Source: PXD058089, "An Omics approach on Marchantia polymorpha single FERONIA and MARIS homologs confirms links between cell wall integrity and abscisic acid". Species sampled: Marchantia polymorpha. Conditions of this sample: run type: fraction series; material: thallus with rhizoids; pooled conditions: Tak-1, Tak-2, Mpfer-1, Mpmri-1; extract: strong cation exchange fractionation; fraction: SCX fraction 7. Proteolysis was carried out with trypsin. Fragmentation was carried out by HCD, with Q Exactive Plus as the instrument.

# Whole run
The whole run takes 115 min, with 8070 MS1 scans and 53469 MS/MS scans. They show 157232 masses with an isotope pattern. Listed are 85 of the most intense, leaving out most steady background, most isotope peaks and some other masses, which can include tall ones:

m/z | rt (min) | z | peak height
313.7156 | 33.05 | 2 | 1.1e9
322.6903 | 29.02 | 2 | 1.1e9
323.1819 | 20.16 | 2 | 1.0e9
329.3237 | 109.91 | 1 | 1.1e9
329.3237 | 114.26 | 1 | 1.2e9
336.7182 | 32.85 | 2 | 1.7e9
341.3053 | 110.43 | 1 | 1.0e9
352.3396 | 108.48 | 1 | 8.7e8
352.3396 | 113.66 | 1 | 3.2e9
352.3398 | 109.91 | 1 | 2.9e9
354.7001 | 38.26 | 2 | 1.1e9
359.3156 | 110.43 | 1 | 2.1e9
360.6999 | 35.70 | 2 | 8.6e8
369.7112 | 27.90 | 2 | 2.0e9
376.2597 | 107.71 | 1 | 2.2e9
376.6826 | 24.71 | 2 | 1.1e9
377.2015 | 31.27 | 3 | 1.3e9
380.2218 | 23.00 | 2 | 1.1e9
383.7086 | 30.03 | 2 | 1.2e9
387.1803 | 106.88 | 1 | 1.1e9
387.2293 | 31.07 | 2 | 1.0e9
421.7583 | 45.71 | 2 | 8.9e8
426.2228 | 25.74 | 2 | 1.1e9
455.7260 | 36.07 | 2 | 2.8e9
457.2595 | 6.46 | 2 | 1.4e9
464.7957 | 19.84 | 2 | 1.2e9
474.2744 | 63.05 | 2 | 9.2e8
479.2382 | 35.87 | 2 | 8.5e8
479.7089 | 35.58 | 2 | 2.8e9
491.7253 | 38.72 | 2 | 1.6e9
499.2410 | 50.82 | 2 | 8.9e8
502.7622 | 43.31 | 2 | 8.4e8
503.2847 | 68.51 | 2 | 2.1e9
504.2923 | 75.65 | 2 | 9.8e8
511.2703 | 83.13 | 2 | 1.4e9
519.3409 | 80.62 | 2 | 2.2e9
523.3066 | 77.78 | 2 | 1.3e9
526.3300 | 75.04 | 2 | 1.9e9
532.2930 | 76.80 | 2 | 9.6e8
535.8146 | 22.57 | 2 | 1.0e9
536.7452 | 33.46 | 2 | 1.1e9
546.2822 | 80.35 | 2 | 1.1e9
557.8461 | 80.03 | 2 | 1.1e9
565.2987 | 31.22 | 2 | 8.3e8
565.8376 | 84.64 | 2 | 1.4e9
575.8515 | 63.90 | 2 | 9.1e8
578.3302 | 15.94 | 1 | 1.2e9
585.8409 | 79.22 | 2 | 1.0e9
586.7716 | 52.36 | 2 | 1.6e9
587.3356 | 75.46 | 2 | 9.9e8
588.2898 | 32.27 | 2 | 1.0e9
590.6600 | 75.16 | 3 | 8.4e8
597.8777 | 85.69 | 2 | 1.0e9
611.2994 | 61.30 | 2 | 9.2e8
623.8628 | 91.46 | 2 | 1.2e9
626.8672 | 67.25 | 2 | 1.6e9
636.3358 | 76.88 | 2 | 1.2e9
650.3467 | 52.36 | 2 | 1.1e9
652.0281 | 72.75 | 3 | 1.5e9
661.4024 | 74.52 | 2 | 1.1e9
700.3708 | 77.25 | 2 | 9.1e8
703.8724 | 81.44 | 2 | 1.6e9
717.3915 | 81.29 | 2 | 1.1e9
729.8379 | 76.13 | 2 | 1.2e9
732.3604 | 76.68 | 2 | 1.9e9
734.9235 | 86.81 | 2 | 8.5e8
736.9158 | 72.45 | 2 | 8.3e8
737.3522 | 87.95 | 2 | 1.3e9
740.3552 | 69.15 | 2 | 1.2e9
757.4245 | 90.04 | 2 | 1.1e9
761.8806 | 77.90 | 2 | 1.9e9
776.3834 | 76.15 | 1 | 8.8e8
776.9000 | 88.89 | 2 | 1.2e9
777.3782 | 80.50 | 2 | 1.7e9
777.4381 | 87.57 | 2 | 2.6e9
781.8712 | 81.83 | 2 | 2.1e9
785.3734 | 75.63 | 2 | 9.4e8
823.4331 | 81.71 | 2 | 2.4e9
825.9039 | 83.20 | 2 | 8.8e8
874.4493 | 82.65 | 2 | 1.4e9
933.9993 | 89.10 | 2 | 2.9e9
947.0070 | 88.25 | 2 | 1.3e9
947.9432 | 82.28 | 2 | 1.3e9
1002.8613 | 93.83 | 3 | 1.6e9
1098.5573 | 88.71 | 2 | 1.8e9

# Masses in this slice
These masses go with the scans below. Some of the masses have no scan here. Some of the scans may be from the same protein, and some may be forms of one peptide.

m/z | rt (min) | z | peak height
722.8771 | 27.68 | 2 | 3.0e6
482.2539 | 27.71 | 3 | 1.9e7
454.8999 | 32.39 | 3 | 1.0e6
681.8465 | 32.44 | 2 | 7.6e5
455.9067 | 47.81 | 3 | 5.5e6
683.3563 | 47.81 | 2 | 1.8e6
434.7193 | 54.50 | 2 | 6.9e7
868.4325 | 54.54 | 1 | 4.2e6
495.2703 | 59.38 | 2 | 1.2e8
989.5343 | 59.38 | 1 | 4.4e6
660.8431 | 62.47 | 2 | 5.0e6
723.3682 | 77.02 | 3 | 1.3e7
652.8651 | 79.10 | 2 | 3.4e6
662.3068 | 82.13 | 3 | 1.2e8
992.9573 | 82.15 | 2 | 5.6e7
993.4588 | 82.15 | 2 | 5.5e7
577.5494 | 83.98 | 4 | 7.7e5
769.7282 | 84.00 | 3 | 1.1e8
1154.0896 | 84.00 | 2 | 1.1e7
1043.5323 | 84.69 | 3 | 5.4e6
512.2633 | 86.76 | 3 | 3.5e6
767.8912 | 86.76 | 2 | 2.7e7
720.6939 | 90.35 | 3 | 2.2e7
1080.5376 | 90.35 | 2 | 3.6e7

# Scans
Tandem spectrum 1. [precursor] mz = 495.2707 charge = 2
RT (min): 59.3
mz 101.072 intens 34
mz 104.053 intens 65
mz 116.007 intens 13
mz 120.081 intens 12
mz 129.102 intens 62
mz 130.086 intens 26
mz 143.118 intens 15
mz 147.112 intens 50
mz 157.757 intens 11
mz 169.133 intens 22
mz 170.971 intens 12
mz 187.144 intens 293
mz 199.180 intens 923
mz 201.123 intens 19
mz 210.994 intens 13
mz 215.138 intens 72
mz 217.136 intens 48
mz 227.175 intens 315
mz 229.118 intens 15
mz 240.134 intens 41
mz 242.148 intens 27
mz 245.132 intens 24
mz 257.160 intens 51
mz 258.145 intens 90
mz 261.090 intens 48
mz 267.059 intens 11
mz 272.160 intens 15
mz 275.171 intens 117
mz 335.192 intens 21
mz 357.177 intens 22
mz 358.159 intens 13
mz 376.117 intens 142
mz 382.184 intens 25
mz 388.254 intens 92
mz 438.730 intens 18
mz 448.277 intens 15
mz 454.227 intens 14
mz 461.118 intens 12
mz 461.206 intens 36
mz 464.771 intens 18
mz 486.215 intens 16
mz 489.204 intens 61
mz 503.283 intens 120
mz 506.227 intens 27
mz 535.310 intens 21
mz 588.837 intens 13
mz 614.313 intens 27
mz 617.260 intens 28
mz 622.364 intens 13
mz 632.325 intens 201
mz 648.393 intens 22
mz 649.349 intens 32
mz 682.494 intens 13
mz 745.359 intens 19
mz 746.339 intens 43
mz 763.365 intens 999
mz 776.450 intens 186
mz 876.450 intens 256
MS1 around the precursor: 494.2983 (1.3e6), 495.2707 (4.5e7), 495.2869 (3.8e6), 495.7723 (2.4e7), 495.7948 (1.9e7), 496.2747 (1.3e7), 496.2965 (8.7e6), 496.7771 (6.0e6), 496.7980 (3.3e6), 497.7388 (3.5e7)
Peak assignments: 147.112: y1 +K, 275.171: y2 +Q, 388.254: y3 +L, 503.283: y4 +D, 632.325: y5 +E, 763.365: y6 +M, 382.184: y6++, 876.450: y7 +L, 438.730: y7++, 227.175: b2 +LL, 129.102: y1-H2O, 130.086: y1-NH3, 257.160: y2-H2O, 258.145: y2-NH3, 614.313: y5-H2O, 745.359: y6-H2O, 746.339: y6-NH3, 199.180: a2, 201.123: int. DL-CO, 217.136: int. LM-CO, 229.118: int. DL, 242.148: int. LQ, 245.132: int. LM, 261.090: int. ME, 357.177: int. DLQ, 358.159: int. EDL, 376.117: int. MED, 486.215: int. EDLQ, 489.204: int. LMED, 101.072: imm(Q), 104.053: imm(M)
Interpretation: LLMEDLQK - confident
Protein: NADPH-protochlorophyllide oxidoreductase (AXG93_3825s1070, A0A176W842)
Likely co-fragmented peptide: TLGALSLTSK (2+), giving 215.138: b2, 272.160: b3, 335.192: y3, 448.277: y4, 535.310: y5, 648.393: y6, 776.450: y8

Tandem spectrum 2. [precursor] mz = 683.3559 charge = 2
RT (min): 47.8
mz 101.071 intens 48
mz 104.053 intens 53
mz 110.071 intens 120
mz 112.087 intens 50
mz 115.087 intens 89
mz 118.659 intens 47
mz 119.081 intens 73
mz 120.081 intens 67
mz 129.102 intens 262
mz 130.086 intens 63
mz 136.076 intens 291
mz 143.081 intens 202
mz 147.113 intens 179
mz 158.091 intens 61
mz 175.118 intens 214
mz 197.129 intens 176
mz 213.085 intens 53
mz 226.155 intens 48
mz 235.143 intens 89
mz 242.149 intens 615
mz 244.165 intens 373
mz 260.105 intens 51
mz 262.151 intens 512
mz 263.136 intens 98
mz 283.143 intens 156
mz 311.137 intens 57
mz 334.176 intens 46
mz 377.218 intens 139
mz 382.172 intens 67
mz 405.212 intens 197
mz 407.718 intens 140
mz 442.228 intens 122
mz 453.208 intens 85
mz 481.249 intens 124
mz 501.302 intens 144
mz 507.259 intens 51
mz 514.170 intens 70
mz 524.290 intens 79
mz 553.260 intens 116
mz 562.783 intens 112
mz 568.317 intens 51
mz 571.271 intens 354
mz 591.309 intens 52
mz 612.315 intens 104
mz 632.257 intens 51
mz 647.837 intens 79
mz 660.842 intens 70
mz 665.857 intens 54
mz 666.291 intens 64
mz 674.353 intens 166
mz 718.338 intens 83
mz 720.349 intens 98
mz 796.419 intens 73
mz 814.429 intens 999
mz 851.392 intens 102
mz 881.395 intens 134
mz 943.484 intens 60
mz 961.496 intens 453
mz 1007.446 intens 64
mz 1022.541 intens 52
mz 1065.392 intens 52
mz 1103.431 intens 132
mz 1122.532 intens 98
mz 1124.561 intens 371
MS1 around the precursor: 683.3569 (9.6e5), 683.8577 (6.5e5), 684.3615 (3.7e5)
Peak assignments: 147.113: y1 +K, 244.165: y2 +P, 501.302: y4 +KE, 814.429: y7 +PTD, 407.718: y7++, 961.496: y8 +F, 481.249: y8++, 1124.561: y9 +Y, 562.783: y9++, 612.315: y10++ +V, 647.837: y11++ +A, 143.081: b2 +AA, 242.149: b3 +V, 405.212: b4 +Y, 129.102: y1-H2O, 130.086: y1-NH3, 226.155: y2-H2O, 796.419: y7-H2O, 943.484: y8-H2O, 553.260: b10-NH3++, 115.087: a2, 377.218: a4, 674.353: prec-H2O++, 235.143: int. VY-CO, 263.136: int. VY, 283.143: int. YF-CO, 311.137: int. YF, 334.176: int. AVY, 442.228: int. PTDK, 507.259: int. VYFP, 571.271: int. PTDKE, 120.081: imm(F), 136.076: imm(Y)
Interpretation: AAVYFPTDKEPK - confident
Protein: NADPH-protochlorophyllide oxidoreductase (AXG93_3825s1070, A0A176W842)

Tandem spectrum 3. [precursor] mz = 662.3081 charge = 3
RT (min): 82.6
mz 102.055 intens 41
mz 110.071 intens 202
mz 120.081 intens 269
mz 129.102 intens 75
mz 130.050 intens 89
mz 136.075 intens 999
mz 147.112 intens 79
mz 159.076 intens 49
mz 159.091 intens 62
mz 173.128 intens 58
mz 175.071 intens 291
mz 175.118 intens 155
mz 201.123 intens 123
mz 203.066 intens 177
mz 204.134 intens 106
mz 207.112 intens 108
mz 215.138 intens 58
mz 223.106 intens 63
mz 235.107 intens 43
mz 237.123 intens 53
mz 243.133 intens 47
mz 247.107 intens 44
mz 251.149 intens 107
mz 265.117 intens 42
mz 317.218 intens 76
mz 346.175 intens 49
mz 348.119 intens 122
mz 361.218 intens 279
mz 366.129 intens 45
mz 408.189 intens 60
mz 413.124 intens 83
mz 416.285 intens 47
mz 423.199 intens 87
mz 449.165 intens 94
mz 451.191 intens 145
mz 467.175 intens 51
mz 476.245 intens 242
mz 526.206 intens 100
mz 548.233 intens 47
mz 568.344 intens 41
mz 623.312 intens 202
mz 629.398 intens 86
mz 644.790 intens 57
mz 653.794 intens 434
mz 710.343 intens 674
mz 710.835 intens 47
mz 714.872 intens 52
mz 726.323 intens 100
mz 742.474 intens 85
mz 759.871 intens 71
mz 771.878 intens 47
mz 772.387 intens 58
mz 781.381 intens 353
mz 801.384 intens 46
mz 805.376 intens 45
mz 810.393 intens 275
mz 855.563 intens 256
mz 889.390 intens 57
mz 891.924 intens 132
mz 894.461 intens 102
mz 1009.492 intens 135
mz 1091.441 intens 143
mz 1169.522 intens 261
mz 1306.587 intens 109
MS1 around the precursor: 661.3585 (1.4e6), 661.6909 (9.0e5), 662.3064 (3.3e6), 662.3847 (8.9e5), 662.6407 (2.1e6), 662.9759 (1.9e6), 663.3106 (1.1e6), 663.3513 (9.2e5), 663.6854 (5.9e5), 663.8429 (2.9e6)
Peak assignments: 175.118: y1 +R, 361.218: y3 +SV, 476.245: y4 +D, 623.312: y5 +F, 710.343: y6 +S, 781.381: y7 +A, 894.461: y8 +L, 1009.492: y9 +D, 1169.522: y10 +C(cam), 1306.587: y11 +H, 653.794: y11++, 759.871: y13++ +VI, 810.393: y14++ +T, 891.924: y15++ +Y, 203.066: b2 +DS, 366.129: b3 +Y, 467.175: b4 +T, 1091.441: b9, 644.790: y11-H2O++, 801.384: y14-H2O++, 348.119: b3-H2O, 449.165: b4-H2O, 548.233: b5-H2O, 175.071: a2, 159.076: int. AS, 173.128: int. TV-CO, 201.123: int. TV, 207.112: int. SF-CO, 235.107: int. SF, 237.123: int. YT-CO, 247.107: int. YT-H2O, 251.149: int. IH, 265.117: int. YT, 413.124: int. HC(cam)D, 526.206: int. IHC(cam)D, 110.071: imm(H), 120.081: imm(F), 136.075: imm(Y)
Interpretation: DSYTVIHC(cam)DLASFDSVR - confident
Protein: NADPH-protochlorophyllide oxidoreductase (AXG93_3825s1070, A0A176W842)

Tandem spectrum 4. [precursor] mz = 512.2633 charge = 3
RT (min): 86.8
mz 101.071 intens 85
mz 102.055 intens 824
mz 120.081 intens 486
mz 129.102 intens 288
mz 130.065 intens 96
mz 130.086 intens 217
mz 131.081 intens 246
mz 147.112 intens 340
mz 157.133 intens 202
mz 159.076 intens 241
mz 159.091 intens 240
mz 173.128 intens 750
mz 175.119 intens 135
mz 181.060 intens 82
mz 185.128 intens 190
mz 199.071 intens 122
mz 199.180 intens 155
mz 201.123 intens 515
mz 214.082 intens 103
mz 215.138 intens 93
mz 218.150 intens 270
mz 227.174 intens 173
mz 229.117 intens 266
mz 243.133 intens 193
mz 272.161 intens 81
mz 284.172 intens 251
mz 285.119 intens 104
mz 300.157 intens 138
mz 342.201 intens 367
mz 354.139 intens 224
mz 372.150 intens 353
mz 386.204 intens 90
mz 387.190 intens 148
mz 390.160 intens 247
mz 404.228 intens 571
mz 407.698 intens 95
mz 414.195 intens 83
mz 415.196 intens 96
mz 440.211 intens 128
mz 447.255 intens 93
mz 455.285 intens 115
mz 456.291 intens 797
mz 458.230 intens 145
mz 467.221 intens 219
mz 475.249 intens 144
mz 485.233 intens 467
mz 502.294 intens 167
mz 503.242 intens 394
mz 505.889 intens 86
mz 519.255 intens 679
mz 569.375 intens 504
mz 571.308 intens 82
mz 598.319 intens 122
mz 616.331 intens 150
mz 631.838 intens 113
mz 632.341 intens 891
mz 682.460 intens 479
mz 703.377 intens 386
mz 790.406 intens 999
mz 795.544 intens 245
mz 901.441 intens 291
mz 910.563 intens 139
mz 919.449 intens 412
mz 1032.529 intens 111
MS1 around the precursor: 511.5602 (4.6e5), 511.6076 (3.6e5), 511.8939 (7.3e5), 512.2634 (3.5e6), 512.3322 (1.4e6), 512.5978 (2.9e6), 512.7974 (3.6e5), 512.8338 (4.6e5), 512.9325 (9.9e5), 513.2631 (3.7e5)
Peak assignments: 147.112: y1 +K, 218.150: y2 +A, 404.228: y3 +W, 519.255: y4 +D, 632.341: y5 +L, 703.377: y6 +A, 790.406: y7 +S, 919.449: y8 +E, 1032.529: y9 +L, 201.123: b2 +LS, 503.242: b6, 616.331: b7 +L, 129.102: y1-H2O, 130.086: y1-NH3, 387.190: y7-NH3++, 901.441: y8-H2O, 414.195: b5-H2O, 485.233: b6-H2O, 598.319: b7-H2O, 173.128: a2, 475.249: a6, 131.081: int. SA-CO, 157.133: int. AL-CO, 159.076: int. SA, 185.128: int. AL, 215.138: int. LE-CO, 229.117: int. LD, 243.133: int. LE, 272.161: int. SAL, 300.157: int. ALD, 415.196: int. LDW, 102.055: imm(E), 159.091: imm(W)
Interpretation: LSGSSALESALDWAK - confident
Protein: Carboxypeptidase Q (Mp_1g21900, A0AAF6ASW2)

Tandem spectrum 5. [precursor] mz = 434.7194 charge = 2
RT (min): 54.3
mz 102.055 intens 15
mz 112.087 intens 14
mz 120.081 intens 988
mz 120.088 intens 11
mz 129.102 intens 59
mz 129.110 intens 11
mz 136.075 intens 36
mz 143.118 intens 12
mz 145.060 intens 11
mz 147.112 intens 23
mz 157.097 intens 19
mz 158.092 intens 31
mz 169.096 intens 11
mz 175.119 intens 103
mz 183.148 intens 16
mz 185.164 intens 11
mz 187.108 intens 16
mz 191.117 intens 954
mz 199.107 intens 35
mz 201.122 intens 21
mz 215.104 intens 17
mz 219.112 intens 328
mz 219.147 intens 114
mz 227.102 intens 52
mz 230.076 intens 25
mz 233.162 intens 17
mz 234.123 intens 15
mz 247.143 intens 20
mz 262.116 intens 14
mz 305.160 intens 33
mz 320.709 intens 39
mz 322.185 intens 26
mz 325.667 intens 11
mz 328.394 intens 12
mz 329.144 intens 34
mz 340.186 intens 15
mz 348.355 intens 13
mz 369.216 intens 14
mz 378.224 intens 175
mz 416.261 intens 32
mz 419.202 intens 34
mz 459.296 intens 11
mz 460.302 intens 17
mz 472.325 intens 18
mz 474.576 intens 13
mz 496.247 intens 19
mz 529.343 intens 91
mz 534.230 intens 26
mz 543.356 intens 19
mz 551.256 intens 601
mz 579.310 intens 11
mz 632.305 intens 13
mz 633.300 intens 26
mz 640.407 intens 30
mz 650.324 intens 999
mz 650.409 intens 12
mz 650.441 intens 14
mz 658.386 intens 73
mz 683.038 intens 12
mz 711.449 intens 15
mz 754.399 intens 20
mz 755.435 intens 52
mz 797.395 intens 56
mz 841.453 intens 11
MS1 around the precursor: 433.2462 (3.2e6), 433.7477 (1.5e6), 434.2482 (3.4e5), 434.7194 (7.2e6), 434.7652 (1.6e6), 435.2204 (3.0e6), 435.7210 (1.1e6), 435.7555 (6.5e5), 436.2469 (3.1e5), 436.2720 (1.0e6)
Peak assignments: 175.119: y1 +R, 322.185: y2 +F, 551.256: y4 +DN, 650.324: y5 +V, 325.667: y5++, 797.395: y6 +F, 219.112: b2 +AF, 158.092: y1-NH3, 305.160: y2-NH3, 419.202: y3-NH3, 534.230: y4-NH3, 633.300: y5-NH3, 191.117: a2, 187.108: int. VD-CO, 215.104: int. VD, 219.147: int. FV-CO, 230.076: int. DN, 234.123: int. NF-CO, 247.143: int. FV, 262.116: int. NF, 329.144: int. VDN, 112.087: imm(R-NH3), 120.081: imm(F)
Interpretation: AFVDNFR - confident
Protein: NADPH-protochlorophyllide oxidoreductase (AXG93_3825s1070, A0A176W842)
Likely co-fragmented peptide: IPEIAAVR (2+), giving 340.186: b3, 416.261: y4, 529.343: y5, 658.386: y6, 755.435: y7

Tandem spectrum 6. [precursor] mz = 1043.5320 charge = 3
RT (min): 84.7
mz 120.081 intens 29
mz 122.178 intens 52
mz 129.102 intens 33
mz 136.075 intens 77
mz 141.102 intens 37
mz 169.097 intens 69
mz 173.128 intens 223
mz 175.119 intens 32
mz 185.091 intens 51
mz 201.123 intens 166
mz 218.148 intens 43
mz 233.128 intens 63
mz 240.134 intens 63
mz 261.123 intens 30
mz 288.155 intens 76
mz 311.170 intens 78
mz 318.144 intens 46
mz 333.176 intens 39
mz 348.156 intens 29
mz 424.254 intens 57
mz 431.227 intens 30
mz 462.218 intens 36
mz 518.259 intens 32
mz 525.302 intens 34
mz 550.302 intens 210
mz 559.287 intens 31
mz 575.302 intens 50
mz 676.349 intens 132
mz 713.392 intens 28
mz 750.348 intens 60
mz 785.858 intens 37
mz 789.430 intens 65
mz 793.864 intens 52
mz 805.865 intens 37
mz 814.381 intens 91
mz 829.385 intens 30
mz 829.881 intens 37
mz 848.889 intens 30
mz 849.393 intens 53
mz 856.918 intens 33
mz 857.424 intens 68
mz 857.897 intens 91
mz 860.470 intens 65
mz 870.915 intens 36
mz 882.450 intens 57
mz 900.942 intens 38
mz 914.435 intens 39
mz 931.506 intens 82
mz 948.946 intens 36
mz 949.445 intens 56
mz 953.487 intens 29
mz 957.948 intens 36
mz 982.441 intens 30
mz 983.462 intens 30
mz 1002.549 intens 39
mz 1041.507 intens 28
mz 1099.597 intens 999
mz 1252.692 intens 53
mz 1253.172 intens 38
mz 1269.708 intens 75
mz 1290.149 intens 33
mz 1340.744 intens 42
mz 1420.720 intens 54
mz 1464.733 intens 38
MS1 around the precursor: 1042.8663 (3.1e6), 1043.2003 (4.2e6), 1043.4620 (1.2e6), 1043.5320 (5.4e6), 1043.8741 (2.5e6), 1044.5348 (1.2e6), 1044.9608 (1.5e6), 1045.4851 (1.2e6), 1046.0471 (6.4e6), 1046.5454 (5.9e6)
Peak assignments: 218.148: y2 +AK, 333.176: y3 +D, 462.218: y4 +E, 575.302: y5 +L, 676.349: y6 +T, 789.430: y7 +I, 860.470: y8 +A, 931.506: y9 +A, 1002.549: y10 +A, 1099.597: y11 +P, 550.302: y11++, 1269.708: y13 +GI, 1340.744: y14 +A, 1290.149: y26++, 201.123: b2 +SI, 288.155: b3 +S, 957.948: b19++, 129.102: y1-H2O, 948.946: b19-H2O++, 949.445: b19-NH3++, 173.128: a2, 141.102: int. PA-CO, 169.097: int. PA, 185.091: int. SP, 233.128: int. PY-CO, 240.134: int. PAA, 261.123: int. PY, 311.170: int. PAAA, 318.144: int. PYG, 348.156: int. SPY, 424.254: int. PAAAI, 431.227: int. PYGL, 525.302: int. PAAAIT, 559.287: int. PYGLQ, 136.075: imm(Y)
Interpretation: SISPYGLQTVHAGVM(ox)NDAGIPAAAITLEDAK at M+2 - fairly confident / SISPYGLQTVHAGVM(ox)N(deam)DAGIPAAAITLEDAK at M+1 - doubtful
The 1 Da shift has two readings: isotope or deamidation.
Protein: Carboxypeptidase Q (Mp_1g21900, A0AAF6ASW2)

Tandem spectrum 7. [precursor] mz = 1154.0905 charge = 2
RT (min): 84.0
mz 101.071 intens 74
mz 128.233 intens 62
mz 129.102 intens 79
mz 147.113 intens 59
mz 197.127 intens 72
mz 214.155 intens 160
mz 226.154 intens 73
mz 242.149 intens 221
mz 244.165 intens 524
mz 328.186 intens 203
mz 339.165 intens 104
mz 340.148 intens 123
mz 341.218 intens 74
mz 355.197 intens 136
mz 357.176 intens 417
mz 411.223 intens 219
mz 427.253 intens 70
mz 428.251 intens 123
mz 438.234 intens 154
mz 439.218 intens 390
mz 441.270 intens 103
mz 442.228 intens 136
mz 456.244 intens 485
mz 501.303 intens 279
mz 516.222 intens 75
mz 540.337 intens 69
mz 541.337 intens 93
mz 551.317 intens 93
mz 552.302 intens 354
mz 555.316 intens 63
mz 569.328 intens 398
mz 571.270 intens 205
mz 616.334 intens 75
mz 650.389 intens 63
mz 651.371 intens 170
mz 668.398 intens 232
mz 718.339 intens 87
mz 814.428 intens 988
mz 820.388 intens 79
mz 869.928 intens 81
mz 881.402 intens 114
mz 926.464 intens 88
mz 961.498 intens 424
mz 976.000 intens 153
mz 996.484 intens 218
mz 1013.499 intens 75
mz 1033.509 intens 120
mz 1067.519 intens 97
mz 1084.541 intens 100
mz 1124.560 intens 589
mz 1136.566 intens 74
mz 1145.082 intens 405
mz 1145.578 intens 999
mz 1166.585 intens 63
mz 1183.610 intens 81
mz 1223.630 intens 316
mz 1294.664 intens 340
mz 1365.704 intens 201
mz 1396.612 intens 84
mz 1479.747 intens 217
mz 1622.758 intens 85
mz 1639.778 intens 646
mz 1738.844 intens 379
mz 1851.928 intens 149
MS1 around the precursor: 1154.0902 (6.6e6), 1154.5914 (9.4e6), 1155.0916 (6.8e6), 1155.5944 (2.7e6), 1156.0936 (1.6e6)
Relative to scan 2, this peptide measures about 941.47 Da heavier. Shared peaks include that scan's y1, y2, y4, y7, y8 and y9. Shifted by that mass, divided by the ion's charge: that scan's b2 to 1084.541 (b10 here), b3 to 1183.610 (b11 here), y9++ to 1033.509 (y18++ here).
Peak assignments: 147.113: y1 +K, 244.165: y2 +P, 501.303: y4 +KE, 616.334: y5 +D, 814.428: y7 +PT, 961.498: y8 +F, 1124.560: y9 +Y, 1223.630: y10 +V, 1294.664: y11 +A, 1365.704: y12 +A, 1479.747: y13 +N, 1639.778: y14 +C(cam), 820.388: y14++, 1738.844: y15 +V, 869.928: y15++, 1851.928: y16 +L, 926.464: y16++, 976.000: y17++ +V, 1033.509: y18++ +D, 242.149: b2 +QL, 357.176: b3 +D, 456.244: b4 +V, 569.328: b5 +L, 668.398: b6 +V, 1013.499: b9 +C(cam)NA, 1084.541: b10 +A, 1183.610: b11 +V, 129.102: y1-H2O, 226.154: y2-H2O, 355.197: y3-H2O, 1622.758: y14-NH3, 339.165: b3-H2O, 340.148: b3-NH3, 438.234: b4-H2O, 439.218: b4-NH3, 551.317: b5-H2O, 552.302: b5-NH3, 650.389: b6-H2O, 651.371: b6-NH3, 996.484: b9-NH3, 1067.519: b10-NH3, 1166.585: b11-NH3, 101.071: a1, 214.155: a2, 428.251: a4, 541.337: a5, 1145.082: prec-H2O++, 1145.578: prec-NH3++, 328.186: int. LDV, 427.253: int. DVLV, 441.270: int. LDVL, 442.228: int. PTDK, 571.270: int. PTDKE
Interpretation: QLDVLVC(cam)NAAVYFPTDKEPK - confident
Protein: NADPH-protochlorophyllide oxidoreductase (AXG93_3825s1070, A0A176W842)

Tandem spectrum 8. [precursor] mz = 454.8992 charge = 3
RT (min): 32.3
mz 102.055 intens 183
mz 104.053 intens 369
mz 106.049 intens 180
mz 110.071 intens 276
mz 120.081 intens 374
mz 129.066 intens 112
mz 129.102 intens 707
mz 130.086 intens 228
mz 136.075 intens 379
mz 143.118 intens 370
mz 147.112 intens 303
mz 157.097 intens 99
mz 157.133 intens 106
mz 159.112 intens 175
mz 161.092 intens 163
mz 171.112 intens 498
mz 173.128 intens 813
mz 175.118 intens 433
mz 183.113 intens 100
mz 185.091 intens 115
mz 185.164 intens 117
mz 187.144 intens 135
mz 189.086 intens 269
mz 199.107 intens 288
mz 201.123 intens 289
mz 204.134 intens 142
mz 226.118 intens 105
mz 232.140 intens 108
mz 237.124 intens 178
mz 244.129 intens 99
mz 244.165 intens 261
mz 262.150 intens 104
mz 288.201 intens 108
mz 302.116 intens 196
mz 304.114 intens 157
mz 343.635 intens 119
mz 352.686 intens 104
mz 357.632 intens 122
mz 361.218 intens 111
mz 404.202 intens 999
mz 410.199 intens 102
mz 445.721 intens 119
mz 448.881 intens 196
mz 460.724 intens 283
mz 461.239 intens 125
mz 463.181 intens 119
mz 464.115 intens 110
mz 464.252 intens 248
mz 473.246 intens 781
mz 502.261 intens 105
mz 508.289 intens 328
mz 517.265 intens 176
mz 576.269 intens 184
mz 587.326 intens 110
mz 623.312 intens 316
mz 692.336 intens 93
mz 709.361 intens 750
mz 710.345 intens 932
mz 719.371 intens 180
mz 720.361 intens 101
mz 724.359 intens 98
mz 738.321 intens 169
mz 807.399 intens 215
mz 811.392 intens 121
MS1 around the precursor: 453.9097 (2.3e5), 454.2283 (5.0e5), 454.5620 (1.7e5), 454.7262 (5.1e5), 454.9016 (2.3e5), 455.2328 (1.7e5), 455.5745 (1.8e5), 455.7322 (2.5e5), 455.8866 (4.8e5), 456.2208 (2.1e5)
Peak assignments: 175.118: y1 +R, 576.269: y5, 352.686: y6++ +K, 410.199: y7++ +D, 460.724: y8++ +T, 517.265: y9++ +L, 102.055: a1, 189.086: a2
Interpretation: ESLLTDKDATNR - fairly confident
Protein: Essential protein Yae1 N-terminal domain-containing protein (AXG93_4343s1290, A0A176VVP2)

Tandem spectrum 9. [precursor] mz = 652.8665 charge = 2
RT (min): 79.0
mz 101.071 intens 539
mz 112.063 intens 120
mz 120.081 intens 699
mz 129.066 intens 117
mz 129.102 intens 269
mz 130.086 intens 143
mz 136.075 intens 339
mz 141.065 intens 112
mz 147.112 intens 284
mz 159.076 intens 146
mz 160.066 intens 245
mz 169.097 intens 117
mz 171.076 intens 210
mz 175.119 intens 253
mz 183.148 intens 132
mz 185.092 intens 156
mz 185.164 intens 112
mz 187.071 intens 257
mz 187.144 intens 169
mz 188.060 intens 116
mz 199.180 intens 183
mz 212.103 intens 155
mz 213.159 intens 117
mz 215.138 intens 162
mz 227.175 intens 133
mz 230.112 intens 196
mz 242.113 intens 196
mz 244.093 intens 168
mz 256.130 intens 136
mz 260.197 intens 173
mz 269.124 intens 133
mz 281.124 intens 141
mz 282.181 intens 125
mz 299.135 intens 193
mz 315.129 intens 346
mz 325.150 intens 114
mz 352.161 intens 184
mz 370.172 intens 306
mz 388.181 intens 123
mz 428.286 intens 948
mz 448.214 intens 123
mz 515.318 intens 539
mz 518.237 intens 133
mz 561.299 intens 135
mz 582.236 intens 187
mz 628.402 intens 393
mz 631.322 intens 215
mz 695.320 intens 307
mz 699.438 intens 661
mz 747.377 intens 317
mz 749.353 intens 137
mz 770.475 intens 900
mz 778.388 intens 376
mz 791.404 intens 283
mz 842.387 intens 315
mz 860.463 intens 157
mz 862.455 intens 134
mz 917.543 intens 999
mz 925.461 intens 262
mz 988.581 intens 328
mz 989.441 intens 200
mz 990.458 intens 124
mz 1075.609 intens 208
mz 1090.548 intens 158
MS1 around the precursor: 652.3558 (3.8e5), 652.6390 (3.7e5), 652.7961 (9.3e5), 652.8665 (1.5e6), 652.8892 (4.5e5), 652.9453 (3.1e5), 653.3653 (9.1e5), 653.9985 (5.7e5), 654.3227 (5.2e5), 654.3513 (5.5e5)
Peak assignments: 147.112: y1 +K, 260.197: y2 +L, 428.286: y4 +PA, 515.318: y5 +S, 628.402: y6 +L, 699.438: y7 +A, 770.475: y8 +A, 917.543: y9 +F, 988.581: y10 +A, 1075.609: y11 +S, 129.066: b2 +GA, 230.112: b3 +T, 388.181: b5 +SA, 129.102: y1-H2O, 130.086: y1-NH3, 212.103: b3-H2O, 299.135: b4-H2O, 370.172: b5-H2O, 101.071: a2, 141.065: int. SA-H2O, 159.076: int. SA, 169.097: int. PA, 185.092: int. SP, 256.130: int. SPA, 282.181: int. PAL, 120.081: imm(F)
Interpretation: GATSAFAALSPALK - confident
Protein: Essential protein Yae1 N-terminal domain-containing protein (AXG93_4343s1290, A0A176VVP2)

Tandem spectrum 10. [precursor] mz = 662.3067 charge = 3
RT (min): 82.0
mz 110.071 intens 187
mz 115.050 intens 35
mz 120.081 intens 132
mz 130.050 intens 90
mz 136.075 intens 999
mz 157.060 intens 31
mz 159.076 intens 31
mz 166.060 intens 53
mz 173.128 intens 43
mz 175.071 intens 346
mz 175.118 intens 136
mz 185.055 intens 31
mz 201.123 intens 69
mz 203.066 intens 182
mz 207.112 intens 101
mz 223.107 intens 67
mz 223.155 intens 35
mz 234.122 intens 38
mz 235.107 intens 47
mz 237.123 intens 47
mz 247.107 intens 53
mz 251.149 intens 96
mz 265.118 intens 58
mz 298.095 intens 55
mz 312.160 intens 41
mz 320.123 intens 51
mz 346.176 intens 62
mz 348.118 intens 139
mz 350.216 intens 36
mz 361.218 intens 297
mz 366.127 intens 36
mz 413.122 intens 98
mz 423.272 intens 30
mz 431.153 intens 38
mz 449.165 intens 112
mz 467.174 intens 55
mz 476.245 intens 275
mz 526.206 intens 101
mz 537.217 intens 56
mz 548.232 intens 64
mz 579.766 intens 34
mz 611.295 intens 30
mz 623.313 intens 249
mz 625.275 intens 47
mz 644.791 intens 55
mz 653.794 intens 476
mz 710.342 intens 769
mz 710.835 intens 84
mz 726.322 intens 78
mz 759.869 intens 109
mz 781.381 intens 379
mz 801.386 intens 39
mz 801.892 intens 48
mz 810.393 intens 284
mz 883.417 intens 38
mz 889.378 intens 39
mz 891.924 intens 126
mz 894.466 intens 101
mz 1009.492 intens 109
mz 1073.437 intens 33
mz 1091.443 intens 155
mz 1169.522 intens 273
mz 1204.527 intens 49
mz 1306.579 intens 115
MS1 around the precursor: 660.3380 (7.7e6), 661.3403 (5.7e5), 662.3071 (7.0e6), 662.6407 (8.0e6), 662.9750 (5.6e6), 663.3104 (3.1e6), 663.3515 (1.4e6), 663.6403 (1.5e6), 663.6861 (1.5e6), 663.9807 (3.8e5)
Same precursor as scan 3. Recurring here: scan 3's y8, y9, y10, y11, y11++, y13++, y14++ and y15++.
Peak assignments: 175.118: y1 +R, 361.218: y3 +SV, 476.245: y4 +D, 623.313: y5 +F, 312.160: y5++, 710.342: y6 +S, 781.381: y7 +A, 894.466: y8 +L, 1009.492: y9 +D, 1169.522: y10 +C(cam), 1306.579: y11 +H, 653.794: y11++, 759.869: y13++ +VI, 810.393: y14++ +T, 891.924: y15++ +Y, 203.066: b2 +DS, 366.127: b3 +Y, 467.174: b4 +T, 1091.443: b9, 1204.527: b10 +L, 644.791: y11-H2O++, 801.386: y14-H2O++, 883.417: y15-NH3++, 185.055: b2-H2O, 348.118: b3-H2O, 449.165: b4-H2O, 548.232: b5-H2O, 1073.437: b9-H2O, 537.217: b9-H2O++, 175.071: a2, 159.076: int. AS, 173.128: int. TV-CO, 201.123: int. TV, 207.112: int. SF-CO, 223.155: int. IH-CO, 235.107: int. SF, 237.123: int. YT-CO, 247.107: int. YT-H2O, 251.149: int. IH, 265.118: int. YT, 298.095: int. HC(cam), 350.216: int. VIH, 413.122: int. HC(cam)D, 526.206: int. IHC(cam)D, 110.071: imm(H), 120.081: imm(F), 136.075: imm(Y), 801.892: y14-H2O++ 13C
Interpretation: DSYTVIHC(cam)DLASFDSVR - confident
Protein: NADPH-protochlorophyllide oxidoreductase (AXG93_3825s1070, A0A176W842)

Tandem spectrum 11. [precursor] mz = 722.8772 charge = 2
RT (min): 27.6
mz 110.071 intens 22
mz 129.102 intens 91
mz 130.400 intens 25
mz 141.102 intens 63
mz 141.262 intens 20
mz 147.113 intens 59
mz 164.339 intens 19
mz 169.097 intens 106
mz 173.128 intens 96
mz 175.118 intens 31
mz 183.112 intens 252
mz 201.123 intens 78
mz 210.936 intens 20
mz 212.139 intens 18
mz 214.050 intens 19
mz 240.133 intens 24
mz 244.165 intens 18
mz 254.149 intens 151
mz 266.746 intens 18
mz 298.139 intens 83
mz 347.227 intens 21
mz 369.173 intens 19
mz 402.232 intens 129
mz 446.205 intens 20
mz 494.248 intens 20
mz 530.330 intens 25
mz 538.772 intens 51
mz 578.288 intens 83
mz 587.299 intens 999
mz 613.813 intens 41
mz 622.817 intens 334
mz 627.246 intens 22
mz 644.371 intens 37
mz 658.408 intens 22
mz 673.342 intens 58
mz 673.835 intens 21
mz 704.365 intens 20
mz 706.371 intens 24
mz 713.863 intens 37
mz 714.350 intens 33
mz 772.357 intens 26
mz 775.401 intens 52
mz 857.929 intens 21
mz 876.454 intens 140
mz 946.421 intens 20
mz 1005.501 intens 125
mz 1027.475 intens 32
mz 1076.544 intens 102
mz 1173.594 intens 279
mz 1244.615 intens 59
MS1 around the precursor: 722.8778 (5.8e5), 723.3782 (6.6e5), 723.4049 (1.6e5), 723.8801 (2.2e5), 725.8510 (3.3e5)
Peak assignments: 147.113: y1 +K, 402.232: y4 +PSA, 530.330: y5 +K, 644.371: y6 +N, 775.401: y7 +M, 876.454: y8 +T, 1005.501: y9 +E, 1076.544: y10 +A, 538.772: y10++, 1173.594: y11 +P, 587.299: y11++, 1244.615: y12 +A, 622.817: y12++, 673.342: y13++ +T, 201.123: b2 +VT, 129.102: y1-H2O, 494.248: y9-H2O++, 578.288: y11-H2O++, 613.813: y12-H2O++, 183.112: b2-H2O, 254.149: b3-H2O, 173.128: a2, 244.165: a3, 713.863: prec-H2O++, 714.350: prec-NH3++, 141.102: int. AP-CO, 169.097: int. AP, 240.133: int. APA, 298.139: int. PAE, 369.173: int. APAE
Interpretation: VTAPAETMNKPSAK - confident
Protein: NADPH-protochlorophyllide oxidoreductase (AXG93_3825s1070, A0A176W842)

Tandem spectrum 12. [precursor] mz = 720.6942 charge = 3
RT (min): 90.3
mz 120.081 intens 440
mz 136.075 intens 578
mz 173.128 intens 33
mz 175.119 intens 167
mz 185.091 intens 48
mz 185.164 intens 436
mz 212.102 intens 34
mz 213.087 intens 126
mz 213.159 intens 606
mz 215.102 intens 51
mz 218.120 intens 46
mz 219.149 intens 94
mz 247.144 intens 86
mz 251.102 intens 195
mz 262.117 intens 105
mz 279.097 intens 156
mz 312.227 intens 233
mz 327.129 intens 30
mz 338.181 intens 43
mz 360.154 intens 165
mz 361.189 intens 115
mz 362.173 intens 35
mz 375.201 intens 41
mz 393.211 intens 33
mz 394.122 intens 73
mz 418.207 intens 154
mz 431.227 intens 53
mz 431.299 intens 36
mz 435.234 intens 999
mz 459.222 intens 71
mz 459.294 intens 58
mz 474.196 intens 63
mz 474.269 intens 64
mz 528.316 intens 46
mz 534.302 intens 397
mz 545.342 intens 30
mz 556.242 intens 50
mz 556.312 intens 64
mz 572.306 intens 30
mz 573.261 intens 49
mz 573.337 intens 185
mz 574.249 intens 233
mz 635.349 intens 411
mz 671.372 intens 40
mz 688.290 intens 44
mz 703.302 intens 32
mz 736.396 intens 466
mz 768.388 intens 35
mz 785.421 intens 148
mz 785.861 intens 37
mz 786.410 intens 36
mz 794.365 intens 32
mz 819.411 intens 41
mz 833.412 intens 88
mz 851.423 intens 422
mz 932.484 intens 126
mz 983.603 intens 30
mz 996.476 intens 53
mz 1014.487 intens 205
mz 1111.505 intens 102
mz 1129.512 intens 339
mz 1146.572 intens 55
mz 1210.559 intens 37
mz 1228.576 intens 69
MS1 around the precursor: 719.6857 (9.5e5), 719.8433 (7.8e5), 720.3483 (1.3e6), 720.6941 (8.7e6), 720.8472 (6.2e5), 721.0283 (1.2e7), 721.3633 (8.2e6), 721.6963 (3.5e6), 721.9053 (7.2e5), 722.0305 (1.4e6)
Peak assignments: 175.119: y1 +R, 338.181: y2 +Y, 435.234: y3 +P, 218.120: y3++, 534.302: y4 +V, 635.349: y5 +T, 736.396: y6 +T, 851.423: y7 +D, 1014.487: y8 +Y, 1129.512: y9 +D, 1228.576: y10 +V, 794.365: y13++ +PDF, 213.159: b2 +IV, 312.227: b3 +V, 459.294: b4 +F, 573.337: b5 +N, 785.421: b7 +PD, 932.484: b8 +F, 1146.572: b10 +VD, 418.207: y3-NH3, 833.412: y7-H2O, 996.476: y8-H2O, 1111.505: y9-H2O, 1210.559: y10-H2O, 785.861: y13-NH3++, 556.312: b5-NH3, 768.388: b7-NH3, 185.164: a2, 431.299: a4, 545.342: a5, 185.091: int. PD-CO, 212.102: int. NP, 213.087: int. PD, 215.102: int. VD, 219.149: int. VF-CO, 247.144: int. VF, 251.102: int. DY-CO, 262.117: int. FN, 279.097: int. DY, 327.129: int. NPD, 360.154: int. PDF, 394.122: int. DYD, 459.222: int. PDFV, 474.196: int. FNPD, 574.249: int. PDFVD, 120.081: imm(F), 136.075: imm(Y)
Interpretation: IVVFNPDFVDYDTTVPYR - confident
Protein: Carboxypeptidase Q (Mp_1g21900, A0AAF6ASW2)

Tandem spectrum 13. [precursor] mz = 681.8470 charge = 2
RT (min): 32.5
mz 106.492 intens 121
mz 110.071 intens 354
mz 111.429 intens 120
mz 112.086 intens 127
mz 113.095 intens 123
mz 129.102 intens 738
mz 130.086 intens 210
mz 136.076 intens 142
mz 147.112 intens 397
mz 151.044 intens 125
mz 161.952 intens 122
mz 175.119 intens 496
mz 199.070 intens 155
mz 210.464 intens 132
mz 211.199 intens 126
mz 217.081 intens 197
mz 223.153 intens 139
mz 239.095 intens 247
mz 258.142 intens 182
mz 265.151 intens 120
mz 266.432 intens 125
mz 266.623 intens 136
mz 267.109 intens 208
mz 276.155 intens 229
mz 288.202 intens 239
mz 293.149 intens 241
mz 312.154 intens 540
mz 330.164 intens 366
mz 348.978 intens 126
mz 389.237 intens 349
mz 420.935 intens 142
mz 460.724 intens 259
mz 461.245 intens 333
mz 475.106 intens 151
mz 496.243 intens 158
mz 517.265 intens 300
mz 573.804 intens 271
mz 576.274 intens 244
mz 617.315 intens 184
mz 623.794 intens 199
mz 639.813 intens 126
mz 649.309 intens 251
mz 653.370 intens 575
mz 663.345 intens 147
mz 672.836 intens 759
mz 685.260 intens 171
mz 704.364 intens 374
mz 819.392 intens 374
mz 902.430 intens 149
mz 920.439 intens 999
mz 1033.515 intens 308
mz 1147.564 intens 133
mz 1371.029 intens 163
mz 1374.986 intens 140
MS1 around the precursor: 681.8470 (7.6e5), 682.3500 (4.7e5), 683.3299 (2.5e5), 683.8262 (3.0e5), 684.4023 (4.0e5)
The same neutral mass as scan 8, at another charge and at about the same time. Recurring here: that scan's y1, y5, y8++ and y9++.
Peak assignments: 175.119: y1 +R, 461.245: y4 +ATN, 576.274: y5 +D, 704.364: y6 +K, 819.392: y7 +D, 920.439: y8 +T, 460.724: y8++, 1033.515: y9 +L, 517.265: y9++, 573.804: y10++ +L, 617.315: y11++ +S, 217.081: b2 +ES, 330.164: b3 +L, 902.430: b8, 199.070: b2-H2O, 312.154: b3-H2O, 672.836: prec-H2O++, 112.086: imm(R-NH3)
Interpretation: ESLLTDKDATNR - confident
Protein: Essential protein Yae1 N-terminal domain-containing protein (AXG93_4343s1290, A0A176VVP2)

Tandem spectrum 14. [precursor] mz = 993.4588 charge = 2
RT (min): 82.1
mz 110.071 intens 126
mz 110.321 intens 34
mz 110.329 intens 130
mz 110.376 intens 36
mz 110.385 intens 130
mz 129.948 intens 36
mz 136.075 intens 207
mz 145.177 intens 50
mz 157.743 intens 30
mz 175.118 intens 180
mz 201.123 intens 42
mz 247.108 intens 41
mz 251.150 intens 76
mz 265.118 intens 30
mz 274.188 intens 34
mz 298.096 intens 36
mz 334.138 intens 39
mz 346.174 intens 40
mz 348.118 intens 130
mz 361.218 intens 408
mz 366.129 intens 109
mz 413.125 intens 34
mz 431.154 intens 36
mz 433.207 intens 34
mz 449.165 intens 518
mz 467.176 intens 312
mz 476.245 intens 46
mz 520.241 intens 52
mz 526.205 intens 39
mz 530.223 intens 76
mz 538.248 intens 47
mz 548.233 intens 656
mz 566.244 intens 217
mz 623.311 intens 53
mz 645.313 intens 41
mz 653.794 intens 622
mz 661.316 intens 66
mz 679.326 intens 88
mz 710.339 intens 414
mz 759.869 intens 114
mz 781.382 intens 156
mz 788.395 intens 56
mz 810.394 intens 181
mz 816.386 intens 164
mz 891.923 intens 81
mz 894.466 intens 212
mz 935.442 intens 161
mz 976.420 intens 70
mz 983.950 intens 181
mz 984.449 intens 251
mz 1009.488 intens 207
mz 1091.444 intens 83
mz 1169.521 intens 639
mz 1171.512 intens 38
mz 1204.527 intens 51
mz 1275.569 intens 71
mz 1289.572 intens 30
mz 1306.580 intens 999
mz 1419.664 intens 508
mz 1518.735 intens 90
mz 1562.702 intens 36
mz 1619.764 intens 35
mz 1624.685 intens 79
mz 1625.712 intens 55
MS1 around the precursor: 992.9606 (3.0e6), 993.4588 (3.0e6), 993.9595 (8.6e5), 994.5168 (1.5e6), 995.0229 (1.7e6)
Peak assignments: 175.118: y1 +R, 274.188: y2 +V, 361.218: y3 +S, 476.245: y4 +D, 623.311: y5 +F, 710.339: y6 +S, 781.382: y7 +A, 894.466: y8 +L, 1009.488: y9 +D, 1169.521: y10 +C(cam), 1306.580: y11 +H, 653.794: y11++, 1419.664: y12 +I, 1518.735: y13 +V, 759.869: y13++, 810.394: y14++ +T, 891.923: y15++ +Y, 935.442: y16++ +S, 366.129: b3 +DSY, 467.176: b4 +T, 566.244: b5 +V, 679.326: b6 +I, 816.386: b7 +H, 976.420: b8 +C(cam), 1091.444: b9 +D, 1204.527: b10 +L, 1275.569: b11 +A, 1624.685: b14 +SFD, 348.118: b3-H2O, 449.165: b4-H2O, 548.233: b5-H2O, 661.316: b6-H2O, 538.248: a5, 788.395: a7, 983.950: prec-H2O++, 984.449: prec-NH3++, 201.123: int. TV, 247.108: int. YT-H2O, 251.150: int. IH, 265.118: int. YT, 298.096: int. HC(cam), 413.125: int. HC(cam)D, 526.205: int. IHC(cam)D, 110.071: imm(H), 136.075: imm(Y)
Interpretation: DSYTVIHC(cam)DLASFDSVR at M+1 - confident
Protein: NADPH-protochlorophyllide oxidoreductase (AXG93_3825s1070, A0A176W842)

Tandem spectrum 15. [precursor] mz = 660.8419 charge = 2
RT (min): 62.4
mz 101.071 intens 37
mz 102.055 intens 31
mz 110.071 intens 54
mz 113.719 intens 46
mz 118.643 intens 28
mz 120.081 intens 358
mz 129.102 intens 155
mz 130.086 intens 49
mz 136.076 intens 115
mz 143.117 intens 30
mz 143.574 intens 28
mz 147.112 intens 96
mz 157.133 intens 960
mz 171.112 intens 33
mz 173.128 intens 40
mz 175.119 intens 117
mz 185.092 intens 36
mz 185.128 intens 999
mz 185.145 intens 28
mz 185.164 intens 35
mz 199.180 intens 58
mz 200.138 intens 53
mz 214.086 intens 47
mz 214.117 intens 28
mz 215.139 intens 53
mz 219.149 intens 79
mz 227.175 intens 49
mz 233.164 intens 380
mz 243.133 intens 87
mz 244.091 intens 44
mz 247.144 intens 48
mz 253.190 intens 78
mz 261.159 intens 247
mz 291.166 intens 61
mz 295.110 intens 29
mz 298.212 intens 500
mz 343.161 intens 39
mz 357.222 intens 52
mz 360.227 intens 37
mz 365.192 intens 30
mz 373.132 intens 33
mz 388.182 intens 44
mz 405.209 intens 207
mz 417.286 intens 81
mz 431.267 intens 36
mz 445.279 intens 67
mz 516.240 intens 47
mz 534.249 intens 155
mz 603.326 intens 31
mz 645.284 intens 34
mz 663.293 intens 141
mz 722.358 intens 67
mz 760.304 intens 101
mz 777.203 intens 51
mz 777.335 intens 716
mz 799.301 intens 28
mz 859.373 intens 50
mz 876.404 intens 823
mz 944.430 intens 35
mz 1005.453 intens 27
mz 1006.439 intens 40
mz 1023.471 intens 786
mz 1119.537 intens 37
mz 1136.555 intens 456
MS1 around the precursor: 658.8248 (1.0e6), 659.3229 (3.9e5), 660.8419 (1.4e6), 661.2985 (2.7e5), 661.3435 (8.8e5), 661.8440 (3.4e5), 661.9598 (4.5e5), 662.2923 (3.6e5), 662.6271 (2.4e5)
Peak assignments: 147.112: y1 +K, 291.166: y3 +GS, 405.209: y4 +N, 534.249: y5 +E, 663.293: y6 +E, 777.335: y7 +N, 876.404: y8 +V, 1023.471: y9 +F, 1136.555: y10 +L, 185.128: b2 +AI, 298.212: b3 +L, 445.279: b4 +F, 129.102: y1-H2O, 130.086: y1-NH3, 388.182: y4-NH3, 516.240: y5-H2O, 645.284: y6-H2O, 760.304: y7-NH3, 859.373: y8-NH3, 1005.453: y9-H2O, 1006.439: y9-NH3, 1119.537: y10-NH3, 157.133: a2, 417.286: a4, 199.180: int. IL-CO, 214.117: int. VN, 219.149: int. FV-CO, 227.175: int. IL, 233.164: int. LF-CO, 244.091: int. NE, 247.144: int. FV, 261.159: int. LF, 343.161: int. VNE, 360.227: int. LFV, 373.132: int. NEE, 102.055: imm(E), 120.081: imm(F)
Interpretation: AILFVNEENGSK - confident
Protein: Carboxypeptidase Q (Mp_1g21900, A0AAF6ASW2)

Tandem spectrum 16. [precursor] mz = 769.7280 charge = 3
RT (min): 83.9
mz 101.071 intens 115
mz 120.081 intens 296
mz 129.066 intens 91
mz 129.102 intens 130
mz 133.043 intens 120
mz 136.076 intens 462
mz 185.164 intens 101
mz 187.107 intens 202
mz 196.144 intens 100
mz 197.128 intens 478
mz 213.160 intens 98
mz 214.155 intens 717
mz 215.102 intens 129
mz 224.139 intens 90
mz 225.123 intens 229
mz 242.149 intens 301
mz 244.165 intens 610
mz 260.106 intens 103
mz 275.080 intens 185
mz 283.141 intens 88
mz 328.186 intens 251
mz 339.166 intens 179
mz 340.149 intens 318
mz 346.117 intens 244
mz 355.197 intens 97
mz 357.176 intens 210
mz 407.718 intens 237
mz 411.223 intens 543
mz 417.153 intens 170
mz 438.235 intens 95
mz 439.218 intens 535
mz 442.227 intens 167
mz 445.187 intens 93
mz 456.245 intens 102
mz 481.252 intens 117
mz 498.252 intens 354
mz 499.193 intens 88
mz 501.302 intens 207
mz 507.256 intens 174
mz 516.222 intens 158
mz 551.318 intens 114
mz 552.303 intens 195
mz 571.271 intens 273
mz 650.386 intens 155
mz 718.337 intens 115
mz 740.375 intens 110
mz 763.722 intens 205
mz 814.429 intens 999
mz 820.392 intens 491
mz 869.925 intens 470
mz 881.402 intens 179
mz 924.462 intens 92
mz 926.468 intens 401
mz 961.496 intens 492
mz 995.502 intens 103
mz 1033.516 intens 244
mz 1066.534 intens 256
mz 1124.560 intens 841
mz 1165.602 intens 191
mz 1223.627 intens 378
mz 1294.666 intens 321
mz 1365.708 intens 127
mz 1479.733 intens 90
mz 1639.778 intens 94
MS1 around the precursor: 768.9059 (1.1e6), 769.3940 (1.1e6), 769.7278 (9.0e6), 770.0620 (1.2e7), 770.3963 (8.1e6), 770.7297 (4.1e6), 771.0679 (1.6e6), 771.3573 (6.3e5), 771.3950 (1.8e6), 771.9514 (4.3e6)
Same neutral mass as scan 7, at another charge and at about the same time. The peaks in common include scan 7's y11, y12, y13, y14, y14++, y15++, y16++ and y18++.
Peak assignments: 244.165: y2 +PK, 187.107: y3++ +E, 501.302: y4 +K, 814.429: y7 +PTD, 407.718: y7++, 961.496: y8 +F, 481.252: y8++, 1124.560: y9 +Y, 1223.627: y10 +V, 1294.666: y11 +A, 1365.708: y12 +A, 1479.733: y13 +N, 740.375: y13++, 1639.778: y14 +C(cam), 820.392: y14++, 869.925: y15++ +V, 926.468: y16++ +L, 1033.516: y18++ +DV, 242.149: b2 +QL, 357.176: b3 +D, 456.245: b4 +V, 129.102: y1-H2O, 355.197: y3-H2O, 224.139: b2-H2O, 225.123: b2-NH3, 339.166: b3-H2O, 340.149: b3-NH3, 438.235: b4-H2O, 439.218: b4-NH3, 551.318: b5-H2O, 552.303: b5-NH3, 650.386: b6-H2O, 924.462: b8-H2O, 995.502: b9-H2O, 1066.534: b10-H2O, 1165.602: b11-H2O, 101.071: a1, 214.155: a2, 763.722: prec-H2O+++, 185.164: int. VL-CO, 213.160: int. VL, 215.102: int. DV, 260.106: int. VC(cam), 275.080: int. C(cam)N, 328.186: int. LDV, 346.117: int. C(cam)NA, 417.153: int. C(cam)NAA, 442.227: int. PTDK, 445.187: int. VC(cam)NA, 507.256: int. VYFP, 571.271: int. PTDKE, 120.081: imm(F), 133.043: imm(C(cam)), 136.076: imm(Y)
Interpretation: QLDVLVC(cam)NAAVYFPTDKEPK - confident
Protein: NADPH-protochlorophyllide oxidoreductase (AXG93_3825s1070, A0A176W842)

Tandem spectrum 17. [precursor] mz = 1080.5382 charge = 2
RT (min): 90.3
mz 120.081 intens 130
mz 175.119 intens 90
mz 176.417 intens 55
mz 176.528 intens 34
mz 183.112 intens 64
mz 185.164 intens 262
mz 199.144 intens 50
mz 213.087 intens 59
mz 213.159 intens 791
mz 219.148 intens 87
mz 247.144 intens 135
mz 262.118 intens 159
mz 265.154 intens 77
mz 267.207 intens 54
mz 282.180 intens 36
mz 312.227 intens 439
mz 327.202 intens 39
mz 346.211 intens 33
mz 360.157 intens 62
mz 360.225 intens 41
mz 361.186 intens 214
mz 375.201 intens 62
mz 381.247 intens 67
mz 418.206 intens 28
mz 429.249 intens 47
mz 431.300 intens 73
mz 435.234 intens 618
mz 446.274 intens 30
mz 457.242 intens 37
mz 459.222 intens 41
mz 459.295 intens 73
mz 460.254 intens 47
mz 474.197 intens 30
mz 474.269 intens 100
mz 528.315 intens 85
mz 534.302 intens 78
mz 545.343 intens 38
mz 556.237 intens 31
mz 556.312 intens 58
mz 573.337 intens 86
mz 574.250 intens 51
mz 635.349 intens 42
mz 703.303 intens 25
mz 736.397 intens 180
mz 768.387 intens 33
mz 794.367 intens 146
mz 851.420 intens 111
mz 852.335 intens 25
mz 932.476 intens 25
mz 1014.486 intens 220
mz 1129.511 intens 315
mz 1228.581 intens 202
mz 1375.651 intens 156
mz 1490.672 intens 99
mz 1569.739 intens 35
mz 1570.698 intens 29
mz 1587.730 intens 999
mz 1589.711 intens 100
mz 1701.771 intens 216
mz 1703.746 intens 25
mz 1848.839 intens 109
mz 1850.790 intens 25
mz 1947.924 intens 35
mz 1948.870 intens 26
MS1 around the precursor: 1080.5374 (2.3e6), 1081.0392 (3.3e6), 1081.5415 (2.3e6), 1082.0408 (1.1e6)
Same neutral mass as scan 12, at another charge and at about the same time. Shared peaks include that scan's y4, y5, y6, y7, y8, y9, y10 and y13++.
Peak assignments: 175.119: y1 +R, 435.234: y3 +PY, 534.302: y4 +V, 635.349: y5 +T, 736.397: y6 +T, 851.420: y7 +D, 1014.486: y8 +Y, 1129.511: y9 +D, 1228.581: y10 +V, 1375.651: y11 +F, 1490.672: y12 +D, 1587.730: y13 +P, 794.367: y13++, 1701.771: y14 +N, 1848.839: y15 +F, 213.159: b2 +IV, 312.227: b3 +V, 459.295: b4 +F, 573.337: b5 +N, 418.206: y3-NH3, 1570.698: y13-NH3, 556.312: b5-NH3, 768.387: b7-NH3, 185.164: a2, 431.300: a4, 545.343: a5, 199.144: int. VV, 213.087: int. PD, 219.148: int. VF-CO, 247.144: int. VF, 262.118: int. FN, 346.211: int. VVF, 360.157: int. PDF, 361.186: int. VFN, 459.222: int. PDFV, 460.254: int. VVFN, 474.197: int. FNPD, 574.250: int. PDFVD, 120.081: imm(F)
Interpretation: IVVFNPDFVDYDTTVPYR - confident
Protein: Carboxypeptidase Q (Mp_1g21900, A0AAF6ASW2)

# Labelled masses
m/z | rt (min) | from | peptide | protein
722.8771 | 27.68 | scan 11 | VTAPAETMNKPSAK | NADPH-protochlorophyllide oxidoreductase (A0A176W842)
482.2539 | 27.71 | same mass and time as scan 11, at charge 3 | VTAPAETMNKPSAK | NADPH-protochlorophyllide oxidoreductase (A0A176W842)
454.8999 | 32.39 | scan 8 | ESLLTDKDATNR | Essential protein Yae1 N-terminal domain-containing protein (A0A176VVP2)
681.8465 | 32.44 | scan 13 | ESLLTDKDATNR | Essential protein Yae1 N-terminal domain-containing protein (A0A176VVP2)
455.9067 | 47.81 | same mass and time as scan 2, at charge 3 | AAVYFPTDKEPK | NADPH-protochlorophyllide oxidoreductase (A0A176W842)
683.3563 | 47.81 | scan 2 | AAVYFPTDKEPK | NADPH-protochlorophyllide oxidoreductase (A0A176W842)
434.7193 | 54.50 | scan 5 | AFVDNFR | NADPH-protochlorophyllide oxidoreductase (A0A176W842)
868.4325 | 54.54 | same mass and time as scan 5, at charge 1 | AFVDNFR | NADPH-protochlorophyllide oxidoreductase (A0A176W842)
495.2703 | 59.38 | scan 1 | LLMEDLQK | NADPH-protochlorophyllide oxidoreductase (A0A176W842)
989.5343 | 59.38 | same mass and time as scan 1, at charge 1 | LLMEDLQK | NADPH-protochlorophyllide oxidoreductase (A0A176W842)
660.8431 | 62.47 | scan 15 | AILFVNEENGSK | Carboxypeptidase Q (A0AAF6ASW2)
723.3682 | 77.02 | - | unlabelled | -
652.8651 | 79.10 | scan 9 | GATSAFAALSPALK | Essential protein Yae1 N-terminal domain-containing protein (A0A176VVP2)
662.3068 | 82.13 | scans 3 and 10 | DSYTVIHC(cam)DLASFDSVR | NADPH-protochlorophyllide oxidoreductase (A0A176W842)
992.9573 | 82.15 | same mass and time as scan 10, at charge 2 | DSYTVIHC(cam)DLASFDSVR | NADPH-protochlorophyllide oxidoreductase (A0A176W842)
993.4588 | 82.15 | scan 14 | DSYTVIHC(cam)DLASFDSVR at M+1 | NADPH-protochlorophyllide oxidoreductase (A0A176W842)
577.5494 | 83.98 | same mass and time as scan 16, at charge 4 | QLDVLVC(cam)NAAVYFPTDKEPK | NADPH-protochlorophyllide oxidoreductase (A0A176W842)
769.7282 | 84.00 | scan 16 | QLDVLVC(cam)NAAVYFPTDKEPK | NADPH-protochlorophyllide oxidoreductase (A0A176W842)
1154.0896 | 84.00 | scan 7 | QLDVLVC(cam)NAAVYFPTDKEPK | NADPH-protochlorophyllide oxidoreductase (A0A176W842)
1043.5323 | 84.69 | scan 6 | SISPYGLQTVHAGVM(ox)NDAGIPAAAITLEDAK at M+2 | Carboxypeptidase Q (A0AAF6ASW2)
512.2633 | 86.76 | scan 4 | LSGSSALESALDWAK | Carboxypeptidase Q (A0AAF6ASW2)
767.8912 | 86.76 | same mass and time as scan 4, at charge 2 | LSGSSALESALDWAK | Carboxypeptidase Q (A0AAF6ASW2)
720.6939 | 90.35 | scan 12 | IVVFNPDFVDYDTTVPYR | Carboxypeptidase Q (A0AAF6ASW2)
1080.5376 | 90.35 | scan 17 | IVVFNPDFVDYDTTVPYR | Carboxypeptidase Q (A0AAF6ASW2)

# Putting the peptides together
- Scans 1, 2, 3, 5, 7, 10, 11, 14 and 16: 6 peptides of NADPH-protochlorophyllide oxidoreductase (AXG93_3825s1070, A0A176W842). These scans cover residues 71-84, 139-162, 167-186 and 209-216 of its 402 residues.
- Scans 4, 6, 12, 15 and 17: 4 peptides of Carboxypeptidase Q (Mp_1g21900, A0AAF6ASW2). These scans cover residues 86-100, 178-195, 214-244 and 334-345 of its 502 residues.
- Scans 8, 9 and 13: 2 peptides of Essential protein Yae1 N-terminal domain-containing protein (AXG93_4343s1290, A0A176VVP2). These scans cover residues 87-112 of its 284 residues.